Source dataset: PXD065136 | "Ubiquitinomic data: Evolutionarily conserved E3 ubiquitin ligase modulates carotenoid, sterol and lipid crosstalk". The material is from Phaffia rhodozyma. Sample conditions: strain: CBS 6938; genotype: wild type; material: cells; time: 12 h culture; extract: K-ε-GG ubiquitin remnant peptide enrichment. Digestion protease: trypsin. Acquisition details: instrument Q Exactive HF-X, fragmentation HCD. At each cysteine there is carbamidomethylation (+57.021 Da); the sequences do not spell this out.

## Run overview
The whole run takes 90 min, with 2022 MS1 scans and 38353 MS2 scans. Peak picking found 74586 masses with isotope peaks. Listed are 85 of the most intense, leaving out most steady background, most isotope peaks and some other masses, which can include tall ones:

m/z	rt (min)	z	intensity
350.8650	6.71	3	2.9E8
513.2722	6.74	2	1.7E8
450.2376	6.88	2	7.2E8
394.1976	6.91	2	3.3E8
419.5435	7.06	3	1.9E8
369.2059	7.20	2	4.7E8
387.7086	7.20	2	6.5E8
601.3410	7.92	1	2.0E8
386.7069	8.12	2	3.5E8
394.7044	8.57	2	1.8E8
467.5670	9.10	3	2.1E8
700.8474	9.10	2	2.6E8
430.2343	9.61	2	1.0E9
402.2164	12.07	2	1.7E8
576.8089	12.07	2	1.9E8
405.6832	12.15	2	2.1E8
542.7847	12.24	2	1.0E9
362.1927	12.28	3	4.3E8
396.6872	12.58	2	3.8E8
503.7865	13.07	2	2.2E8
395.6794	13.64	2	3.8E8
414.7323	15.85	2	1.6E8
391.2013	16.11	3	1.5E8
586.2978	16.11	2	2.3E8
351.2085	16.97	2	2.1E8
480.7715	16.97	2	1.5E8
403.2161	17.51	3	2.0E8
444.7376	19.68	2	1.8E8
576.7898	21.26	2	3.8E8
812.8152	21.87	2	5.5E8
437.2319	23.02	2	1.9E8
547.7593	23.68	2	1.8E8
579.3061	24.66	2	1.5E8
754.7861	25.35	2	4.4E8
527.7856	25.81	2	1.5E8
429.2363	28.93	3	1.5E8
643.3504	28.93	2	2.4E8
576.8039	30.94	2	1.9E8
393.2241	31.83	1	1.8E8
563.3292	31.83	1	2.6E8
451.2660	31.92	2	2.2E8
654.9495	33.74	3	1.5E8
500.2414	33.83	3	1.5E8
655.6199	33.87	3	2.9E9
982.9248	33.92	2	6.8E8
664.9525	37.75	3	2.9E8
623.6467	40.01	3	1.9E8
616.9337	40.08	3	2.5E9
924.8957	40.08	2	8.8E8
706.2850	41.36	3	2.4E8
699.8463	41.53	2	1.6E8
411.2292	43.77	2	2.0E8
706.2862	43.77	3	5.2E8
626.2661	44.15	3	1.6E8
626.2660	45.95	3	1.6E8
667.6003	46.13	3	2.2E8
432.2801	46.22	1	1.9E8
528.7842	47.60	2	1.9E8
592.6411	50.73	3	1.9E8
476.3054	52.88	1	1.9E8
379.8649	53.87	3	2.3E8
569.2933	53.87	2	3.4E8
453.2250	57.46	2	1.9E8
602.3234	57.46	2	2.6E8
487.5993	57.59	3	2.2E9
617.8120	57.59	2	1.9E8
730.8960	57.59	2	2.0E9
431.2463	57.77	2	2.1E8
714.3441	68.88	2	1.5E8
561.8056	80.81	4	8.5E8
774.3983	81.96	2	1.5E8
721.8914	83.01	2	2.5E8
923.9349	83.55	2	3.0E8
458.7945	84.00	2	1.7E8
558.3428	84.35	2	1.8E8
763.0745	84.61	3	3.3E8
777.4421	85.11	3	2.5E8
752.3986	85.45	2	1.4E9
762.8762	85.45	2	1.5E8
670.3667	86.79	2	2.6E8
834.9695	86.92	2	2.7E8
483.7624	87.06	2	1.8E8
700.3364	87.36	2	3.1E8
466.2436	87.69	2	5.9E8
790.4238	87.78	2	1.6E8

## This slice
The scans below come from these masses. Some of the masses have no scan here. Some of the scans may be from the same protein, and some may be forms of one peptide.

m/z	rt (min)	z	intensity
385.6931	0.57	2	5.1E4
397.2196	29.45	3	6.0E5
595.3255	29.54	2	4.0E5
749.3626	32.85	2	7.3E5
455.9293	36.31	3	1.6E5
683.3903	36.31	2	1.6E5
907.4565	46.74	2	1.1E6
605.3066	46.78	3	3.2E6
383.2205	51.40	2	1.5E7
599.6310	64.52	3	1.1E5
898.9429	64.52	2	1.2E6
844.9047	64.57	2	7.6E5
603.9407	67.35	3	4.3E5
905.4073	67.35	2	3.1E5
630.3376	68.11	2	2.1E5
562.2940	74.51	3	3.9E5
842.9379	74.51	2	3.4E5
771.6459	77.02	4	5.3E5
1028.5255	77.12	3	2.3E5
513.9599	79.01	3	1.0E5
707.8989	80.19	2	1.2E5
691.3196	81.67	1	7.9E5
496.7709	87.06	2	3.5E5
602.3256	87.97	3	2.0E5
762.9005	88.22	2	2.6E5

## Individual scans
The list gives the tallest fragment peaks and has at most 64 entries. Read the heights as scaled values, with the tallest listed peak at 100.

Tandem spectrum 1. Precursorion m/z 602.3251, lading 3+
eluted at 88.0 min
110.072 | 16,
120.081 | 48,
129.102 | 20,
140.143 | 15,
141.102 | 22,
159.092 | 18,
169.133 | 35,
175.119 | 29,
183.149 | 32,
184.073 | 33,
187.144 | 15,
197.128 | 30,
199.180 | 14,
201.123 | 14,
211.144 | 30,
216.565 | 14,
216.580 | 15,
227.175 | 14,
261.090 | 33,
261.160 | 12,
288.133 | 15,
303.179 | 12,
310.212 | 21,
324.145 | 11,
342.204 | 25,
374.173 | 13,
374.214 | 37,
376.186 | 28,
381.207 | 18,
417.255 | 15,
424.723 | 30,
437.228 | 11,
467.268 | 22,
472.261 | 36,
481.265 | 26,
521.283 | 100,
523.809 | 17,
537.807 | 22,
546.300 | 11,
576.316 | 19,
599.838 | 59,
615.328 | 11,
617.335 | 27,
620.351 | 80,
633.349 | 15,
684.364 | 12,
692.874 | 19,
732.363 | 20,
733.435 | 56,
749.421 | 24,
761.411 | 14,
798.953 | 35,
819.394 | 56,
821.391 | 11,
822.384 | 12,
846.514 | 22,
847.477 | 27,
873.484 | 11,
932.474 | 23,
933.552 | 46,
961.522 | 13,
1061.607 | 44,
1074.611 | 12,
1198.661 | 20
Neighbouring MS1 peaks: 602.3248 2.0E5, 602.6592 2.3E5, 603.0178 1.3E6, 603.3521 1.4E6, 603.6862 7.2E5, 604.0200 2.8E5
Peaks accounted for:
| m/z | ion |
|---|---|
| 175.12 | y1 |
| 417.26 | y2 |
| 546.30 | y3 |
| 617.34 | y4 |
| 732.36 | y5 |
| 819.39 | y6 |
| 932.47 | y7 |
| 615.33 | y10²⁺ |
| 576.32 | b5 |
| 873.48 | b8 |
| 141.10 | a2 |
| 120.08 | imm(F) |
Potential peptides:
#1 APFFLPSLLSDAEK[+114.0429]R - 0.99
Protein: WD repeat protein (A0A0F7SH90, Phaffia rhodozyma)
Another precursor seems to contribute: LPVLWHQSLLVFAQR (3+, m/z 603.02): b2 211.14, y2 303.18, b3 310.21, y3 374.21, y4 521.28, y5 620.35, y6 733.44, y7 846.51, y8 933.55, b8 961.52, y9 1061.61, b9 1074.61, y10 1198.66

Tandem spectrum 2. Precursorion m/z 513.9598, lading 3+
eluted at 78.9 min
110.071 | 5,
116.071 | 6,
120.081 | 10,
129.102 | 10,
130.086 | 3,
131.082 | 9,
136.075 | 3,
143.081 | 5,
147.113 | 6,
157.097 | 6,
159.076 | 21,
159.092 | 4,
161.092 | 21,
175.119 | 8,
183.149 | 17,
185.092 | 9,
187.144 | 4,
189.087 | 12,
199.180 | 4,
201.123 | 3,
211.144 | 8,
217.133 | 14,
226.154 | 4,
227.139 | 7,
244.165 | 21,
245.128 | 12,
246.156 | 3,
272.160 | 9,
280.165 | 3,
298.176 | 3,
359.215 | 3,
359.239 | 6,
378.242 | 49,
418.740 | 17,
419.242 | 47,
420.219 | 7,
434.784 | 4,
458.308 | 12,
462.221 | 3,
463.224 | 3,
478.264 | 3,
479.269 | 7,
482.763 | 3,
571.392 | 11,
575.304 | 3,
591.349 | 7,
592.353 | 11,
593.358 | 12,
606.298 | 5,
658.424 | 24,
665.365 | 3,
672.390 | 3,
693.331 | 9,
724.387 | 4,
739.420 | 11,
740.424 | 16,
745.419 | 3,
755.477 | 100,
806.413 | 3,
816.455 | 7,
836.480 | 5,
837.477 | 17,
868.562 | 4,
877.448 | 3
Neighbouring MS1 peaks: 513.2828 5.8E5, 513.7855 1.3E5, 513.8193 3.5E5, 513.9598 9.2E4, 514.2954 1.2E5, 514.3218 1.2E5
Peaks accounted for:
| m/z | ion |
|---|---|
| 175.12 | y1 |
| 246.16 | y2 |
| 420.22 | y4 |
| 606.30 | y5 |
| 693.33 | y6 |
| 806.41 | y7 |
| 877.45 | y8 |
| 665.37 | y11²⁺ |
| 211.14 | b2 |
| 359.22 | b6-NH3²⁺ |
| 183.15 | a2 |
| 159.09 | imm(W) |
Potential peptides:
#1 LPPIK[+114.0429]ALSWSSAR - 0.90
Protein: WD repeat protein (A0A0F7SH90, Phaffia rhodozyma)

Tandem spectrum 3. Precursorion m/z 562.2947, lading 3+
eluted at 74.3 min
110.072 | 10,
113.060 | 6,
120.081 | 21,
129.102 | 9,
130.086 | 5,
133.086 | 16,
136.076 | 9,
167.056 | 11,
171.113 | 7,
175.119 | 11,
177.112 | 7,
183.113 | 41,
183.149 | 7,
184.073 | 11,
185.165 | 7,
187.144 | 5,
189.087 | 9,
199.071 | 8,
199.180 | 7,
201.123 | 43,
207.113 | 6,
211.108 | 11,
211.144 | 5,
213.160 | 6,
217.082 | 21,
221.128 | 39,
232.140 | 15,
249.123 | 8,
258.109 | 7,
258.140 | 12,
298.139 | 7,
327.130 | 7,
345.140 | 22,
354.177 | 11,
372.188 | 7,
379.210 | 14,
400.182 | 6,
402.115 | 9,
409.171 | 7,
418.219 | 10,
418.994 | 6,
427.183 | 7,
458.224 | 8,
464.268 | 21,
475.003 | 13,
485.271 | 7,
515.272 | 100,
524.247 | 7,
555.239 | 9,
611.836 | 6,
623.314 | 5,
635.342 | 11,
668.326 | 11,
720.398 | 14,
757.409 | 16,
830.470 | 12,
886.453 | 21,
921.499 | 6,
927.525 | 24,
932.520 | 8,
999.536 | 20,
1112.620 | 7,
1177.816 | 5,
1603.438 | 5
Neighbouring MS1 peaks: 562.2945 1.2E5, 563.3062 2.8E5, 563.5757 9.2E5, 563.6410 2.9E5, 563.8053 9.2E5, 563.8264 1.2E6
Peaks accounted for:
| m/z | ion |
|---|---|
| 175.12 | y1 |
| 232.14 | y2 |
| 418.22 | y3 |
| 515.27 | y4 |
| 258.14 | y4²⁺ |
| 757.41 | y5 |
| 379.21 | y5²⁺ |
| 886.45 | y6 |
| 999.54 | y7 |
| 1112.62 | y8 |
| 611.84 | y9-H2O²⁺ |
| 211.11 | b2-H2O |
| 298.14 | b3-H2O |
| 427.18 | b4-H2O |
| 555.24 | b5-H2O |
| 668.33 | b6-H2O |
| 201.12 | a2 |
| 327.13 | internal SEQ-H2O |
| 345.14 | internal SEQ |
| 458.22 | internal SEQL |
| 485.27 | internal LEK[+114.0429] |
Potential peptides:
#1 EVSEQLLEK[+114.0429]PWGR - 0.99
Protein: Aldehyde dehydrogenase (A0A0F7SIC0, Phaffia rhodozyma)

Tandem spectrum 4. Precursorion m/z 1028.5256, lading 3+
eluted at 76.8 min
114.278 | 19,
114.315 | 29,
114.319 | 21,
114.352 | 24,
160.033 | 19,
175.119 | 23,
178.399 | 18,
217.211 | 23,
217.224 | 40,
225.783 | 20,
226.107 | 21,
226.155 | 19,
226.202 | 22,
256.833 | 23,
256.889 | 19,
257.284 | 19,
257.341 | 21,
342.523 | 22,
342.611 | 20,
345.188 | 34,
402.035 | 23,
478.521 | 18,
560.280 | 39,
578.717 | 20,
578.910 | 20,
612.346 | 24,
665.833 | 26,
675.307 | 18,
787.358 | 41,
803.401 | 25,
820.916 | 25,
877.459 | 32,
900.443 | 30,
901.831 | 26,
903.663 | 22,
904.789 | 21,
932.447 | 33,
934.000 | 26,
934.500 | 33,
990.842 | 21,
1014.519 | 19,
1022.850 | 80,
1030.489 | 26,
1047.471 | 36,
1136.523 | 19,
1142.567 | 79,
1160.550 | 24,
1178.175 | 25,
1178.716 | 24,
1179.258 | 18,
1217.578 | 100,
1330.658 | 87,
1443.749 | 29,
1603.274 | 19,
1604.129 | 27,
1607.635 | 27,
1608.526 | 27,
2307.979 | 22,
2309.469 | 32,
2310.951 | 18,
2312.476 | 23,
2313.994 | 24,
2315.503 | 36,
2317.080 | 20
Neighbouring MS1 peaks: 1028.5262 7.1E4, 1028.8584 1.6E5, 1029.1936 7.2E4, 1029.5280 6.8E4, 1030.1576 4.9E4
Peaks accounted for:
| m/z | ion |
|---|---|
| 175.12 | y1 |
| 560.28 | y4 |
| 675.31 | y5 |
| 803.40 | y6 |
| 932.45 | y7 |
| 1047.47 | y8 |
| 1160.55 | y9 |
| 1217.58 | y10 |
| 1330.66 | y11 |
| 665.83 | y11²⁺ |
| 1443.75 | y12 |
| 345.19 | b3 |
| 787.36 | b7 |
| 900.44 | b8 |
| 1142.57 | b10 |
| 820.92 | b13²⁺ |
| 877.46 | b14²⁺ |
| 934.00 | b15²⁺ |
| 1022.85 | p-NH3³⁺ |
| 612.35 | internal IK[+114.0429]QQ |
| 934.50 | b15²⁺ M+1 |
Potential peptides:
#1 TSRPTEDLEIK[+114.0429]QQILGLDEKDEQQR - 0.99
Protein: Uncharacterized protein (A0A0F7SEL1, Phaffia rhodozyma)

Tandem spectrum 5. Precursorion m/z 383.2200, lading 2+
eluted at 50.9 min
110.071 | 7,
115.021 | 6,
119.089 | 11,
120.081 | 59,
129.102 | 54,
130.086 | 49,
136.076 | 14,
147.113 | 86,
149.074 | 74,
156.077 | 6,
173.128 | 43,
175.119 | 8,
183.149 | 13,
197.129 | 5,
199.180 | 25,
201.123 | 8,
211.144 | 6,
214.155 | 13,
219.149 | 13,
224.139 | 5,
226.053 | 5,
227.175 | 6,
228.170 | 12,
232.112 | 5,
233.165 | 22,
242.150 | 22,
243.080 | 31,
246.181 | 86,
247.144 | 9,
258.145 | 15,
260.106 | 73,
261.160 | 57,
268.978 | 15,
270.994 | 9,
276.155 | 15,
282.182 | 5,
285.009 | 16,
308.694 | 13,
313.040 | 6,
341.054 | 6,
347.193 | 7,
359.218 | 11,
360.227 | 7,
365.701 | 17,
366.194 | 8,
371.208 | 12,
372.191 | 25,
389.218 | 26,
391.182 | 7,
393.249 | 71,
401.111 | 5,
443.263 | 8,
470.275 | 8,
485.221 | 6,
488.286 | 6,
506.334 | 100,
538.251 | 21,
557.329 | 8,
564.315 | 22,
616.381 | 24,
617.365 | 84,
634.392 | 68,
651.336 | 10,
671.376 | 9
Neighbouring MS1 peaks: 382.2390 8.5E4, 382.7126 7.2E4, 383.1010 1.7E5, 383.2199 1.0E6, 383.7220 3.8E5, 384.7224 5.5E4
Peaks accounted for: none made
Potential peptides: no confident match

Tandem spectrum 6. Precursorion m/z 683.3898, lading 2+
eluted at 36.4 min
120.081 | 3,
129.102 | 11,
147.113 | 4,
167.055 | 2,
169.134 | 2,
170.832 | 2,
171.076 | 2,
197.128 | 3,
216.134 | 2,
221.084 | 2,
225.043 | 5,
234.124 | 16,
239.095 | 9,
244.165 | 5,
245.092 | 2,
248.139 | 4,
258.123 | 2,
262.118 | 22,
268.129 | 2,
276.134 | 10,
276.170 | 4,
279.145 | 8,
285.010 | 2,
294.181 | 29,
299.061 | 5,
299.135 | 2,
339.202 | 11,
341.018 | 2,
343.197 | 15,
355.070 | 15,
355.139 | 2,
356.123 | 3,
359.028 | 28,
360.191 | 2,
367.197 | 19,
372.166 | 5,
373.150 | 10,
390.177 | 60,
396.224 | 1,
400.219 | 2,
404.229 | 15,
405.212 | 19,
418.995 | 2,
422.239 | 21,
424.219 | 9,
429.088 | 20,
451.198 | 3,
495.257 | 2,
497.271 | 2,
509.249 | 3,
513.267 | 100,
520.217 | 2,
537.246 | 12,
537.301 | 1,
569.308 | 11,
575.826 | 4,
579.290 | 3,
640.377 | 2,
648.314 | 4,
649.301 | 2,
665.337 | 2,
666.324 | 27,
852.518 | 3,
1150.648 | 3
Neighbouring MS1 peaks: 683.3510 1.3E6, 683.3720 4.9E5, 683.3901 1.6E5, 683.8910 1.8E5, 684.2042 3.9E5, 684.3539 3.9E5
Peaks accounted for:
| m/z | ion |
|---|---|
| 147.11 | y1 |
| 244.17 | y2 |
| 852.52 | y8 |
| 1150.65 | y11 |
| 575.83 | y11²⁺ |
| 216.13 | b2 |
| 400.22 | b4 |
| 129.10 | y1-H2O |
Potential peptides:
#1 SKPSNPSPTLLPK - 0.90
Protein: WD repeat protein (A0A0F7SH90, Phaffia rhodozyma)

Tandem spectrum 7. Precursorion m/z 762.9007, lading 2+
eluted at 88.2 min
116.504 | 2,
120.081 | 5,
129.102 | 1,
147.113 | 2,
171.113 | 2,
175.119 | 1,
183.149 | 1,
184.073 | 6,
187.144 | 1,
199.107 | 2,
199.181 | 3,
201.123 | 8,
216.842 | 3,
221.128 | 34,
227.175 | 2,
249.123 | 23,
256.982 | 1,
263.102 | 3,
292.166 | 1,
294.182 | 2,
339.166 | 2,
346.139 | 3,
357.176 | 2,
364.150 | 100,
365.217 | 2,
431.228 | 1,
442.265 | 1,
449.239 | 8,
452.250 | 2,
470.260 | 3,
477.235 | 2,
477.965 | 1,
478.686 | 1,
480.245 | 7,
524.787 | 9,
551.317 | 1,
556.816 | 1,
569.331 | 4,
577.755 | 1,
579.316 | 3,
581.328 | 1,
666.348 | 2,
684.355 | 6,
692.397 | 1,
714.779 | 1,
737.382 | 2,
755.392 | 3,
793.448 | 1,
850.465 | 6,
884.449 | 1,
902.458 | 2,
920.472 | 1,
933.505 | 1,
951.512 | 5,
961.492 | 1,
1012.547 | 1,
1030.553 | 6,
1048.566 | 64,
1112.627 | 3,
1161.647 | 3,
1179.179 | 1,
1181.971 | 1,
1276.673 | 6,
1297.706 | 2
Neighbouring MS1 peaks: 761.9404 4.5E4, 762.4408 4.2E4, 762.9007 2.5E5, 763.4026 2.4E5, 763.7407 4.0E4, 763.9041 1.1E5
Peaks accounted for:
| m/z | ion |
|---|---|
| 147.11 | y1 |
| 294.18 | y2 |
| 365.22 | y3 |
| 480.25 | y4 |
| 579.32 | y5 |
| 692.40 | y6 |
| 793.45 | y7 |
| 850.47 | y8 |
| 951.51 | y9 |
| 1048.57 | y10 |
| 524.79 | y10²⁺ |
| 1161.65 | y11 |
| 581.33 | y11²⁺ |
| 1276.67 | y12 |
| 249.12 | b2 |
| 364.15 | b3 |
| 477.24 | b4 |
| 129.10 | y1-H2O |
| 933.51 | y9-H2O |
| 1030.55 | y10-H2O |
| 346.14 | b3-H2O |
| 221.13 | a2 |
| 449.24 | a4 |
| 171.11 | internal PT-CO |
| 199.11 | internal PT |
| 263.10 | internal FD |
| 357.18 | internal PTGT |
| 470.26 | internal PTGTL |
| 569.33 | internal PTGTLV |
| 120.08 | imm(F) |
Potential peptides:
#1 TFDIPTGTLVDAFK - 0.99
Protein: WD repeat protein (A0A0F7SH90, Phaffia rhodozyma)

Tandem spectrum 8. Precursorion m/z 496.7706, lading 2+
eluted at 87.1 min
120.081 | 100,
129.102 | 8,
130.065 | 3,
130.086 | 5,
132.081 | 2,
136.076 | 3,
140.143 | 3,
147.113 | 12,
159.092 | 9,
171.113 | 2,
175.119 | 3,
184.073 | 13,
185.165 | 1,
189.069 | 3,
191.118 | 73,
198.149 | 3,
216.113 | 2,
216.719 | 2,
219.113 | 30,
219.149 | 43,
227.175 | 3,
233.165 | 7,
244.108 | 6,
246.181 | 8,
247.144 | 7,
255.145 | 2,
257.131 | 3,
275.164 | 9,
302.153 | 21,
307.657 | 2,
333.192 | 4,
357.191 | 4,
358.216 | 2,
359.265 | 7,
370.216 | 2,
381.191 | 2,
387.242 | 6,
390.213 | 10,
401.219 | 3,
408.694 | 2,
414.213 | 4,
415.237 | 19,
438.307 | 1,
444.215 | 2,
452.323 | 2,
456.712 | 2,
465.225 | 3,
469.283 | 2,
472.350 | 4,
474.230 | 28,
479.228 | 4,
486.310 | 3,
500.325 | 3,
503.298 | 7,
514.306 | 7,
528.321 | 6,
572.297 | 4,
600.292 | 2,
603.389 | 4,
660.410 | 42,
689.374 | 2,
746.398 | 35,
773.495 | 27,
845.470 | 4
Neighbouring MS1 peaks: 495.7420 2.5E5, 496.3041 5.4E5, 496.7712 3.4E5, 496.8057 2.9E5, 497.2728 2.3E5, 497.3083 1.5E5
Peaks accounted for:
| m/z | ion |
|---|---|
| 147.11 | y1 |
| 333.19 | y2 |
| 390.21 | y3 |
| 503.30 | y4 |
| 689.37 | y5 |
| 746.40 | y6 |
| 845.47 | y7 |
| 247.14 | b2 |
| 129.10 | y1-H2O |
| 130.09 | y1-NH3 |
| 219.15 | a2 |
| 357.19 | internal GWL |
| 414.21 | internal GWLG |
| 120.08 | imm(F) |
| 159.09 | imm(W) |
Potential peptides:
#1 FVGWLGWK - 0.99
Protein: Cytosine deaminase FCY1 and related enzymes (A0A0F7SFZ7, Phaffia rhodozyma)
Another precursor seems to contribute: AFIGMLLVK (2+, m/z 496.30): b2 219.11, y2 246.18, y3 359.27, y4 472.35, y5 603.39, y6 660.41, y7 773.50

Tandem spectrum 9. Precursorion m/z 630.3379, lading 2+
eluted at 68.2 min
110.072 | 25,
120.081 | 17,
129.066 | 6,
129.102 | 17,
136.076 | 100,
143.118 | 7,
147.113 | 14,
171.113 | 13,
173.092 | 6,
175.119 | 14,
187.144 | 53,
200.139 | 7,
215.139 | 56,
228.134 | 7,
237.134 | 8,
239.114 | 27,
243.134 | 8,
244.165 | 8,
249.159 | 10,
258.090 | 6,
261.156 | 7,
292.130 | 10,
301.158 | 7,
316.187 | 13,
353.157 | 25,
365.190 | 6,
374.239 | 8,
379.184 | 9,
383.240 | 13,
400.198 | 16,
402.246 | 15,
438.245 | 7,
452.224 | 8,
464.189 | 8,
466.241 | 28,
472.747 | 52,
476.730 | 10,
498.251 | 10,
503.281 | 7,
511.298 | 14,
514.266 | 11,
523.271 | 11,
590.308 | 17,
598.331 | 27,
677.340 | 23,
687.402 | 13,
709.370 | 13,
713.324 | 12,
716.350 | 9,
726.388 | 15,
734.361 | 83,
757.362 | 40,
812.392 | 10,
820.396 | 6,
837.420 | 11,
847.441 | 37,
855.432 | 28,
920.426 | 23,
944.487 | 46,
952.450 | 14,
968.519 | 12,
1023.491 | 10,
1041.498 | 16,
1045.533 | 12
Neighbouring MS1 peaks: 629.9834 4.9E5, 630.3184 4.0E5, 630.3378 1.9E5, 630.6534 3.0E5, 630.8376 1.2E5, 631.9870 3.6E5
Peaks accounted for:
| m/z | ion |
|---|---|
| 147.11 | y1 |
| 261.16 | y3 |
| 374.24 | y4 |
| 503.28 | y5 |
| 687.40 | y7 |
| 847.44 | y8 |
| 944.49 | y9 |
| 472.75 | y9²⁺ |
| 1045.53 | y10 |
| 523.27 | y10²⁺ |
| 215.14 | b2 |
| 316.19 | b3 |
| 129.10 | y1-H2O |
| 514.27 | y10-H2O²⁺ |
| 187.14 | a2 |
| 228.13 | internal LGG |
Potential peptides:
#1 TLTPCALELGGK - 0.99
Protein: Aldehyde dehydrogenase (A0A0F7SIC0, Phaffia rhodozyma)
Another precursor seems to contribute: YVHPSEVGTAIGSGMGGIR (3+, m/z 629.98): y1 175.12, b3 400.20, y4 402.25, y6 590.31, y7 677.34, b6 713.32, y8 734.36, b7 812.39, b10 1041.50

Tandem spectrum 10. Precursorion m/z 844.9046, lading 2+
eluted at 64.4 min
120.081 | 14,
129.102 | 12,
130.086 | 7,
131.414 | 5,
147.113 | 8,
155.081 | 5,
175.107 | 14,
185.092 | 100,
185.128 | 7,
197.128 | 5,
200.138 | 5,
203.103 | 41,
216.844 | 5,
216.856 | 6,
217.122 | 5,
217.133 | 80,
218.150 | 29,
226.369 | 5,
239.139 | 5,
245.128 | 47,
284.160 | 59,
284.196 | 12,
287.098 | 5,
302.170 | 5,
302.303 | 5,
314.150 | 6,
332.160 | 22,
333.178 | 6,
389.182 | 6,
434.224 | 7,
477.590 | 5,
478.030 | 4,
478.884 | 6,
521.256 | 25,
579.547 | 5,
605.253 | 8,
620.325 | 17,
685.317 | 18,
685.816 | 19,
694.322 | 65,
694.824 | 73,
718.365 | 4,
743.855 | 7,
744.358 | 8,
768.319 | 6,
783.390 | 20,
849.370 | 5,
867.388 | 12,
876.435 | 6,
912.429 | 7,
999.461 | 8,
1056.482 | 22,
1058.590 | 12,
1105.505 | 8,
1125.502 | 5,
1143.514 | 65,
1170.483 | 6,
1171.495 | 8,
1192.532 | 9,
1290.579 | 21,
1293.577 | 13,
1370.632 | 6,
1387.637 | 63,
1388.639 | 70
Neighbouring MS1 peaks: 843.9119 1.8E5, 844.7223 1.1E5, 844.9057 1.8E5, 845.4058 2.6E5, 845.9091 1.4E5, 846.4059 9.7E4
Peaks accounted for:
| m/z | ion |
|---|---|
| 147.11 | y1 |
| 218.15 | y2 |
| 333.18 | y3 |
| 434.22 | y4 |
| 521.26 | y5 |
| 620.33 | y6 |
| 783.39 | y7 |
| 912.43 | y8 |
| 999.46 | y9 |
| 1056.48 | y10 |
| 1143.51 | y11 |
| 1290.58 | y12 |
| 1387.64 | y13 |
| 694.32 | y13²⁺ |
| 743.86 | y14²⁺ |
| 203.10 | b2 |
| 302.17 | b3 |
| 129.10 | y1-H2O |
| 130.09 | y1-NH3 |
| 200.14 | y2-H2O |
| 1125.50 | y11-H2O |
| 685.32 | y13-H2O²⁺ |
| 185.09 | b2-H2O |
| 284.16 | b3-H2O |
| 175.11 | a2 |
| 197.13 | internal VP |
| 217.13 | internal PF-CO |
| 245.13 | internal PF |
| 314.15 | internal PFS-H2O |
| 332.16 | internal PFS |
| 389.18 | internal PFSG |
| 605.25 | internal PFSGSE |
| 120.08 | imm(F) |
| 685.82 | y13-H2O²⁺ M+1 |
| 694.82 | y13²⁺ M+1 |
| 744.36 | y14²⁺ M+1 |
| 1388.64 | y13 M+1 |
Potential peptides:
#1 TTVPFSGSEYVSTDAK - 0.99
Protein: Uncharacterized protein (A0A0F7SHQ9, Phaffia rhodozyma)

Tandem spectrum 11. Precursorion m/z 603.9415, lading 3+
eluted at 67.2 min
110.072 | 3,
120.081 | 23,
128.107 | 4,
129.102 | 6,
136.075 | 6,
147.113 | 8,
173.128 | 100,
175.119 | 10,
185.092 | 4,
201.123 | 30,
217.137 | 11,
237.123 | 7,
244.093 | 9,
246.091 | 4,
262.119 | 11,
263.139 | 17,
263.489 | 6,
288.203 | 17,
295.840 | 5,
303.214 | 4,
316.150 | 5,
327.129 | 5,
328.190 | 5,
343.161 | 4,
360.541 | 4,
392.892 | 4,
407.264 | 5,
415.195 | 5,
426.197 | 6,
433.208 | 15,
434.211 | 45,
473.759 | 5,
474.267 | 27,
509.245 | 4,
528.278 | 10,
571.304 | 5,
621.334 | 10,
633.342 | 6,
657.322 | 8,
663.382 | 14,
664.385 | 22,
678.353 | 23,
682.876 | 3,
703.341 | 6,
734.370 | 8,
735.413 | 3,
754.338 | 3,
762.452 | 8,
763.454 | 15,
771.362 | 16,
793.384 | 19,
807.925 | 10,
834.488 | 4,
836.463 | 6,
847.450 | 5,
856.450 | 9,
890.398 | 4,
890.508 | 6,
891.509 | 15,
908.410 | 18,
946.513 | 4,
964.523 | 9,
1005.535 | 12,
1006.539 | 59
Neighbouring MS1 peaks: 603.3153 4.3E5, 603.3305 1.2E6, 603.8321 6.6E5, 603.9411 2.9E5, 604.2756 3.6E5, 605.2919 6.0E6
Peaks accounted for:
| m/z | ion |
|---|---|
| 175.12 | y1 |
| 288.20 | y2 |
| 474.27 | y4 |
| 621.33 | y5 |
| 678.35 | y6 |
| 793.38 | y7 |
| 908.41 | y8 |
| 415.20 | b3 |
| 528.28 | b4 |
| 657.32 | b5 |
| 771.36 | b6 |
| 890.40 | y8-H2O |
| 754.34 | b6-NH3 |
| 262.12 | internal GFG |
| 120.08 | imm(F) |
Potential peptides:
#1 K[+114.0429]GDIENMDDGFGEIR - 0.99
Protein: Uncharacterized protein (A0A0F7SEL1, Phaffia rhodozyma)

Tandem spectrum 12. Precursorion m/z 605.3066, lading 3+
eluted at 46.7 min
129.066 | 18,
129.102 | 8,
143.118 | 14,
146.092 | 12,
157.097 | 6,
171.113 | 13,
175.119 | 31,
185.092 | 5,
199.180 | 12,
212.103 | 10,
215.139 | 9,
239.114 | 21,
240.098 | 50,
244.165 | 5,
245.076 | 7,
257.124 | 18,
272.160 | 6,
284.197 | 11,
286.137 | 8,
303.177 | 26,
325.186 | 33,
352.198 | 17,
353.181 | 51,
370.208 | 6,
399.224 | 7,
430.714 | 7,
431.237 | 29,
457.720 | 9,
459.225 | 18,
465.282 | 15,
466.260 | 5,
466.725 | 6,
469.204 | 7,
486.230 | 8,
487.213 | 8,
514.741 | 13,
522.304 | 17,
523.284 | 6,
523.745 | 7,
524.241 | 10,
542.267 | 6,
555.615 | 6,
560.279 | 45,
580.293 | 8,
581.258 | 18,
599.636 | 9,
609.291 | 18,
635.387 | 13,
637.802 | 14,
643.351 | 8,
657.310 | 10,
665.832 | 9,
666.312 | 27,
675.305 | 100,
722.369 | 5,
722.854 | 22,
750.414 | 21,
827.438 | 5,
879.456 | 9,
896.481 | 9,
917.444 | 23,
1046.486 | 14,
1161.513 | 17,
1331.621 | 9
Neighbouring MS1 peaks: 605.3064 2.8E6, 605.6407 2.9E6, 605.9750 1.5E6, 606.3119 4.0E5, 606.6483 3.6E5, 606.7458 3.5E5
Compared with scan 4, this peptide measures about 1269.66 Da lighter. Recurring here: that scan's y1, y4 and y5.
Peaks accounted for:
| m/z | ion |
|---|---|
| 175.12 | y1 |
| 303.18 | y2 |
| 431.24 | y3 |
| 560.28 | y4 |
| 675.31 | y5 |
| 917.44 | y6 |
| 459.23 | y6²⁺ |
| 1046.49 | y7 |
| 523.75 | y7²⁺ |
| 1161.51 | y8 |
| 581.26 | y8²⁺ |
| 637.80 | y9²⁺ |
| 1331.62 | y10 |
| 666.31 | y10²⁺ |
| 722.85 | y11²⁺ |
| 257.12 | b2 |
| 370.21 | b3 |
| 542.27 | y4-H2O |
| 514.74 | y7-H2O²⁺ |
| 657.31 | y10-H2O²⁺ |
| 239.11 | b2-H2O |
| 240.10 | b2-NH3 |
| 352.20 | b3-H2O |
| 353.18 | b3-NH3 |
| 465.28 | b4-H2O |
| 522.30 | b5-H2O |
| 523.28 | b5-NH3 |
| 635.39 | b6-H2O |
| 750.41 | b7-H2O |
| 879.46 | b8-H2O |
| 599.64 | p-NH3³⁺ |
| 143.12 | internal LG-CO |
| 171.11 | internal LG |
| 245.08 | internal DE |
| 284.20 | internal ILG |
| 399.22 | internal LGLD |
| 469.20 | internal DEK[+114.0429]-H2O |
| 487.21 | internal DEK[+114.0429] |
Potential peptides:
#1 QQILGLDEK[+114.0429]DEQQR - 0.99
Protein: Uncharacterized protein (A0A0F7SEL1, Phaffia rhodozyma)

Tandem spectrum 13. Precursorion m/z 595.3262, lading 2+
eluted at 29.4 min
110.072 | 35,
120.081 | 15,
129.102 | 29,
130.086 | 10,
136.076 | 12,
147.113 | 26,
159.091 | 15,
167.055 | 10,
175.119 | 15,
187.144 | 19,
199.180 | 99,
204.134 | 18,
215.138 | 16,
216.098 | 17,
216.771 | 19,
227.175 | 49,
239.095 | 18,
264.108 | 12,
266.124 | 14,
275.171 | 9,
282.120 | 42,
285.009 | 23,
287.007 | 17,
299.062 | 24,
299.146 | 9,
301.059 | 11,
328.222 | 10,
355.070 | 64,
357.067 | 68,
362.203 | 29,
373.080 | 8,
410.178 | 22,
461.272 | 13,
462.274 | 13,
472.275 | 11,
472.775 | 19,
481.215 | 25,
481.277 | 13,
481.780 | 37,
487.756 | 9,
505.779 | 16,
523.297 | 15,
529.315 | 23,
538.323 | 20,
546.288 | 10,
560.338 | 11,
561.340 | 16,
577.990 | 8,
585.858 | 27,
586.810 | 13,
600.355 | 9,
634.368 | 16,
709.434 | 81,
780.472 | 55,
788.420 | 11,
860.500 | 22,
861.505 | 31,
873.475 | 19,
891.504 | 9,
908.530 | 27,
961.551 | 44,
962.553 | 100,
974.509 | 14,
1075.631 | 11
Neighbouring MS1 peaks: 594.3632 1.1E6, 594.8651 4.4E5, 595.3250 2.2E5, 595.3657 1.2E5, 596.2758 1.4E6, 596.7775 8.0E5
Peaks accounted for:
| m/z | ion |
|---|---|
| 175.12 | y1 |
| 709.43 | y6 |
| 780.47 | y7 |
| 908.53 | y8 |
| 523.30 | y9²⁺ |
| 282.12 | b3 |
| 410.18 | b4 |
| 481.22 | b5 |
| 891.50 | y8-NH3 |
| 264.11 | b3-H2O |
| 586.81 | p-NH3²⁺ |
| 110.07 | imm(H) |
Potential peptides:
#1 SGHQAPPNLIR - 0.99
Protein: WD repeat protein (A0A0F7SH90, Phaffia rhodozyma)

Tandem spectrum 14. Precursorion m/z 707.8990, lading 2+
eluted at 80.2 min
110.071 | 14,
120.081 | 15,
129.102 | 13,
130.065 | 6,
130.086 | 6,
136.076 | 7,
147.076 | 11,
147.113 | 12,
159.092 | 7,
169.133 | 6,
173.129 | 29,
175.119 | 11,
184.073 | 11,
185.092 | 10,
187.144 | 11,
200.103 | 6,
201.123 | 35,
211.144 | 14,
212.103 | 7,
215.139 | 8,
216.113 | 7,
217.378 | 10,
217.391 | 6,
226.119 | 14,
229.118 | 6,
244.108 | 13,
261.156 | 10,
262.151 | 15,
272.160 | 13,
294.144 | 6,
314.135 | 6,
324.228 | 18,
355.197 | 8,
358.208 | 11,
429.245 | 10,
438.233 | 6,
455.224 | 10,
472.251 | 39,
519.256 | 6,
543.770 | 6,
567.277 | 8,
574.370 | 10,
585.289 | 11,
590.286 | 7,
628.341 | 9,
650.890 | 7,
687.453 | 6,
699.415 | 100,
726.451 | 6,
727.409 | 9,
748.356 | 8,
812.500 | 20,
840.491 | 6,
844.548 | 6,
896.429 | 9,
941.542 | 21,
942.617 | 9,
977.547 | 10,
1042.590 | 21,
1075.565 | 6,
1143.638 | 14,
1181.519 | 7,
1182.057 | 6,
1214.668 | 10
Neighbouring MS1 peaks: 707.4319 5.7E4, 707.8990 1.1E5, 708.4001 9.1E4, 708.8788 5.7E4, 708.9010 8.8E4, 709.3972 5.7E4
Peaks accounted for:
| m/z | ion |
|---|---|
| 175.12 | y1 |
| 699.42 | y7 |
| 812.50 | y8 |
| 941.54 | y9 |
| 1042.59 | y10 |
| 1143.64 | y11 |
| 1214.67 | y12 |
| 201.12 | b2 |
| 272.16 | b3 |
| 355.20 | b4-H2O |
| 585.29 | b6-H2O |
| 173.13 | a2 |
Potential peptides:
#1 SLATTEIPSVAGIR - 0.99
Protein: Uncharacterized protein (A0A0F7SHQ9, Phaffia rhodozyma)
Another precursor seems to contribute: LPLLHIVGVPNNK (2+, m/z 707.43): y1 147.11, b2 211.14, y2 261.16, b3 324.23, y4 472.25, b5 574.37, y6 628.34, b6 687.45, y7 727.41, y8 840.49, b9 942.62, y9 977.55

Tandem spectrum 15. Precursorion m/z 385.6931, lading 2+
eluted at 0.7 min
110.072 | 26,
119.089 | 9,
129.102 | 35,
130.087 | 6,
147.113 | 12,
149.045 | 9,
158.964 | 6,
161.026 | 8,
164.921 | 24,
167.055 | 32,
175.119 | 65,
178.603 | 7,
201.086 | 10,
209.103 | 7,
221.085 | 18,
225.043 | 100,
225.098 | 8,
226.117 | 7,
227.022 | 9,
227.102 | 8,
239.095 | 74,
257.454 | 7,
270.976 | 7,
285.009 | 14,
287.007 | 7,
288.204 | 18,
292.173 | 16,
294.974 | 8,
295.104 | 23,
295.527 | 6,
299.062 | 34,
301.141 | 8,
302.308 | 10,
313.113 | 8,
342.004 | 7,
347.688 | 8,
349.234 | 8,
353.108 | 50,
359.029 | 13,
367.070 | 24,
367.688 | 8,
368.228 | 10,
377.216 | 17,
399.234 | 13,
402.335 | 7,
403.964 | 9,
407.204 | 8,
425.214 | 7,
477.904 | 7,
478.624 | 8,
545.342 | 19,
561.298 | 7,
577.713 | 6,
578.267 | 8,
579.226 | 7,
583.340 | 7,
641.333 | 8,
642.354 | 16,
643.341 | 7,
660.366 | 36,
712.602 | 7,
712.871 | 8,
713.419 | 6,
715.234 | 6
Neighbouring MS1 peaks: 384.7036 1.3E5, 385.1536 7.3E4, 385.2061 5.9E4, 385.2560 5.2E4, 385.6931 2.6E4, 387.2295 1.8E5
Peaks accounted for: none made
Potential peptides: not identified

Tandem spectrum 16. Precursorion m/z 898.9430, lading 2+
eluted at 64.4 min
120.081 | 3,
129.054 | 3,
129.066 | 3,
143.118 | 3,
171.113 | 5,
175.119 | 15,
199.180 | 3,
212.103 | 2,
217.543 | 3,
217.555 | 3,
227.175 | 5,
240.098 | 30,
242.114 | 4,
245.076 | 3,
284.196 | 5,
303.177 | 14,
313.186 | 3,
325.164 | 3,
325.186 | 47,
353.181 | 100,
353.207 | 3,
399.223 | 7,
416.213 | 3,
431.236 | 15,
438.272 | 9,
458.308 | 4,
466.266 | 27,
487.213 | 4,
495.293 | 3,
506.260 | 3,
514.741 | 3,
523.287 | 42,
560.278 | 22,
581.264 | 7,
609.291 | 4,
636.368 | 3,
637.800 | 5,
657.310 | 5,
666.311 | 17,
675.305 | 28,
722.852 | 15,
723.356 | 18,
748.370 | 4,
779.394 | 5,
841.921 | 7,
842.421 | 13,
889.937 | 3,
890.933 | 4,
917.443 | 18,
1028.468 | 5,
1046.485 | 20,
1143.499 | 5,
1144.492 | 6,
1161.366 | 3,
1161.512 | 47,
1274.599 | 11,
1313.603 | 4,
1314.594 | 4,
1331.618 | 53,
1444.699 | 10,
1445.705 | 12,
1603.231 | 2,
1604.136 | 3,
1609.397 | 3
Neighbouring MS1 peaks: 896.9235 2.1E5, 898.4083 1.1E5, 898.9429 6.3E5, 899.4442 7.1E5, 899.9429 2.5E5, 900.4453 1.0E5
Relative to scan 12, the neutral mass is about 17.03 Da lighter. The peaks in common include scan 12's y6, y7, y8, y8²⁺, y9²⁺, y10, y10²⁺ and y11²⁺. Shifted by that mass: that scan's b2 to 240.10, b3 to 353.18.
Peaks accounted for:
| m/z | ion |
|---|---|
| 175.12 | y1 |
| 303.18 | y2 |
| 431.24 | y3 |
| 560.28 | y4 |
| 675.31 | y5 |
| 917.44 | y6 |
| 1046.49 | y7 |
| 1161.51 | y8 |
| 581.26 | y8²⁺ |
| 1274.60 | y9 |
| 637.80 | y9²⁺ |
| 1331.62 | y10 |
| 666.31 | y10²⁺ |
| 1444.70 | y11 |
| 722.85 | y11²⁺ |
| 779.39 | y12²⁺ |
| 240.10 | b2 |
| 353.18 | b3 |
| 466.27 | b4 |
| 523.29 | b5 |
| 636.37 | b6 |
| 1028.47 | y7-H2O |
| 514.74 | y7-H2O²⁺ |
| 1143.50 | y8-H2O |
| 1144.49 | y8-NH3 |
| 1313.60 | y10-H2O |
| 1314.59 | y10-NH3 |
| 657.31 | y10-H2O²⁺ |
| 506.26 | b5-NH3 |
| 212.10 | a2 |
| 325.19 | a3 |
| 438.27 | a4 |
| 495.29 | a5 |
| 889.94 | p-H2O²⁺ |
| 143.12 | internal LG-CO |
| 171.11 | internal LG |
| 199.18 | internal IL-CO |
| 227.18 | internal IL |
| 245.08 | internal DE |
| 284.20 | internal ILG |
| 399.22 | internal LGLD |
| 487.21 | internal DEK[+114.0429] |
| 723.36 | y11²⁺ M+1 |
| 1445.71 | y11 M+1 |
Potential peptides:
#1 [-17.0265]-QQILGLDEK[+114.0429]DEQQR - 0.99
Protein: Uncharacterized protein (A0A0F7SEL1, Phaffia rhodozyma)

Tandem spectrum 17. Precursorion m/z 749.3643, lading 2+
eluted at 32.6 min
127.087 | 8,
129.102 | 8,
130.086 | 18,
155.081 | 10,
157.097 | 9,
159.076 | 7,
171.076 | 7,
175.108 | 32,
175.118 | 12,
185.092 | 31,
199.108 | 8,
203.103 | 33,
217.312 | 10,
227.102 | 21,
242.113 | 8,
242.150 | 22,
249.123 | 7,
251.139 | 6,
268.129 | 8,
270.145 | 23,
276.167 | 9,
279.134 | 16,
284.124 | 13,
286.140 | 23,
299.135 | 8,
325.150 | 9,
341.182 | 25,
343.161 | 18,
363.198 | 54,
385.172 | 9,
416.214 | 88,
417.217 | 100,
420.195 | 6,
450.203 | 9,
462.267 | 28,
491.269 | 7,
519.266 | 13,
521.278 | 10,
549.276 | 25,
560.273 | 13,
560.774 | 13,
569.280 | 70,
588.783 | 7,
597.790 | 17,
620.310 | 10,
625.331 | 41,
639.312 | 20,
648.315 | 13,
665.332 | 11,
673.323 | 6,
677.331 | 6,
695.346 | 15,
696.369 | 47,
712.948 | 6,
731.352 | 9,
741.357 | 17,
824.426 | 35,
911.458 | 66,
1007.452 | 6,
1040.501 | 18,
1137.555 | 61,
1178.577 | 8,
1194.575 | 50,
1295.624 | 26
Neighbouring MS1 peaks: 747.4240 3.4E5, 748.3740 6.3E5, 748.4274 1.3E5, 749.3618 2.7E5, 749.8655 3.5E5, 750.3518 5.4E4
Peaks accounted for:
| m/z | ion |
|---|---|
| 175.12 | y1 |
| 276.17 | y2 |
| 363.20 | y3 |
| 462.27 | y4 |
| 625.33 | y5 |
| 696.37 | y6 |
| 824.43 | y7 |
| 911.46 | y8 |
| 1040.50 | y9 |
| 1137.56 | y10 |
| 569.28 | y10²⁺ |
| 1194.58 | y11 |
| 597.79 | y11²⁺ |
| 1295.62 | y12 |
| 648.32 | y12²⁺ |
| 203.10 | b2 |
| 560.27 | y10-H2O²⁺ |
| 588.78 | y11-H2O²⁺ |
| 639.31 | y12-H2O²⁺ |
| 185.09 | b2-H2O |
| 286.14 | b3-H2O |
| 343.16 | b4-H2O |
| 175.11 | a2 |
| 127.09 | internal GP-CO |
| 155.08 | internal GP |
| 159.08 | internal TG |
| 199.11 | internal PE-CO |
| 227.10 | internal PE |
| 284.12 | internal GPE |
| 385.17 | internal TGPE |
| 560.77 | y10-H2O²⁺ M+1 |
Potential peptides:
#1 TTTGPESQAYVSTR - 0.99
Protein: Uncharacterized protein (A0A0F7SHQ9, Phaffia rhodozyma)

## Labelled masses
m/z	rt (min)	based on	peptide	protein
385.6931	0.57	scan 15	unlabelled	-
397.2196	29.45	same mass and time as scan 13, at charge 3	SGHQAPPNLIR	WD repeat protein (A0A0F7SH90)
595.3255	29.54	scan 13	SGHQAPPNLIR	WD repeat protein (A0A0F7SH90)
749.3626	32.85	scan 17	TTTGPESQAYVSTR	Uncharacterized protein (A0A0F7SHQ9)
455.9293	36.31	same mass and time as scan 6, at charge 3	SKPSNPSPTLLPK	WD repeat protein (A0A0F7SH90)
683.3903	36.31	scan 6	SKPSNPSPTLLPK	WD repeat protein (A0A0F7SH90)
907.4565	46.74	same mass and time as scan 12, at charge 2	QQILGLDEK[+114.0429]DEQQR	Uncharacterized protein (A0A0F7SEL1)
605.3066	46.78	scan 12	QQILGLDEK[+114.0429]DEQQR	Uncharacterized protein (A0A0F7SEL1)
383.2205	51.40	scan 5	unlabelled	-
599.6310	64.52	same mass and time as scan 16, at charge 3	[-17.0265]-QQILGLDEK[+114.0429]DEQQR	Uncharacterized protein (A0A0F7SEL1)
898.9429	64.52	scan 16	[-17.0265]-QQILGLDEK[+114.0429]DEQQR	Uncharacterized protein (A0A0F7SEL1)
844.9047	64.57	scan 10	TTVPFSGSEYVSTDAK	Uncharacterized protein (A0A0F7SHQ9)
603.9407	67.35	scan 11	K[+114.0429]GDIENMDDGFGEIR	Uncharacterized protein (A0A0F7SEL1)
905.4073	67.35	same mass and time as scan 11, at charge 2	K[+114.0429]GDIENMDDGFGEIR	Uncharacterized protein (A0A0F7SEL1)
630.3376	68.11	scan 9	TLTPCALELGGK	Aldehyde dehydrogenase (A0A0F7SIC0)
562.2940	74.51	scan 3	EVSEQLLEK[+114.0429]PWGR	Aldehyde dehydrogenase (A0A0F7SIC0)
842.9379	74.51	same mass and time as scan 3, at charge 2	EVSEQLLEK[+114.0429]PWGR	Aldehyde dehydrogenase (A0A0F7SIC0)
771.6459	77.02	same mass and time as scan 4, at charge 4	TSRPTEDLEIK[+114.0429]QQILGLDEKDEQQR	Uncharacterized protein (A0A0F7SEL1)
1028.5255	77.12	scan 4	TSRPTEDLEIK[+114.0429]QQILGLDEKDEQQR	Uncharacterized protein (A0A0F7SEL1)
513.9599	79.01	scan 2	LPPIK[+114.0429]ALSWSSAR	WD repeat protein (A0A0F7SH90)
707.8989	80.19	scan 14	SLATTEIPSVAGIR	Uncharacterized protein (A0A0F7SHQ9)
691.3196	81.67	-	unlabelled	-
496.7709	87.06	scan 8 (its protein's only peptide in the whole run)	FVGWLGWK	Cytosine deaminase FCY1 and related enzymes (A0A0F7SFZ7) (rests on one peptide)
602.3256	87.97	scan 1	APFFLPSLLSDAEK[+114.0429]R	WD repeat protein (A0A0F7SH90)
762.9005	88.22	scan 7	TFDIPTGTLVDAFK	WD repeat protein (A0A0F7SH90)

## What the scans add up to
- Scans 1, 2, 6, 7 and 13: 5 peptides of WD repeat protein (A0A0F7SH90, Phaffia rhodozyma). These scans cover residues 11-23, 353-363, 413-425, 635-648 and 774-788 of its 949 residues.
- Scans 3 and 9: 2 peptides of Aldehyde dehydrogenase (A0A0F7SIC0, Phaffia rhodozyma). These scans cover residues 179-191 and 211-222 of its 516 residues.
- Scans 4, 11, 12 and 16: 3 peptides of Uncharacterized protein (A0A0F7SEL1, Phaffia rhodozyma). These scans cover residues 5-29 and 59-73 of its 130 residues.
- Scans 10, 14 and 17: 3 peptides of Uncharacterized protein (A0A0F7SHQ9, Phaffia rhodozyma). These scans cover residues 367-380 and 672-701 of its 841 residues.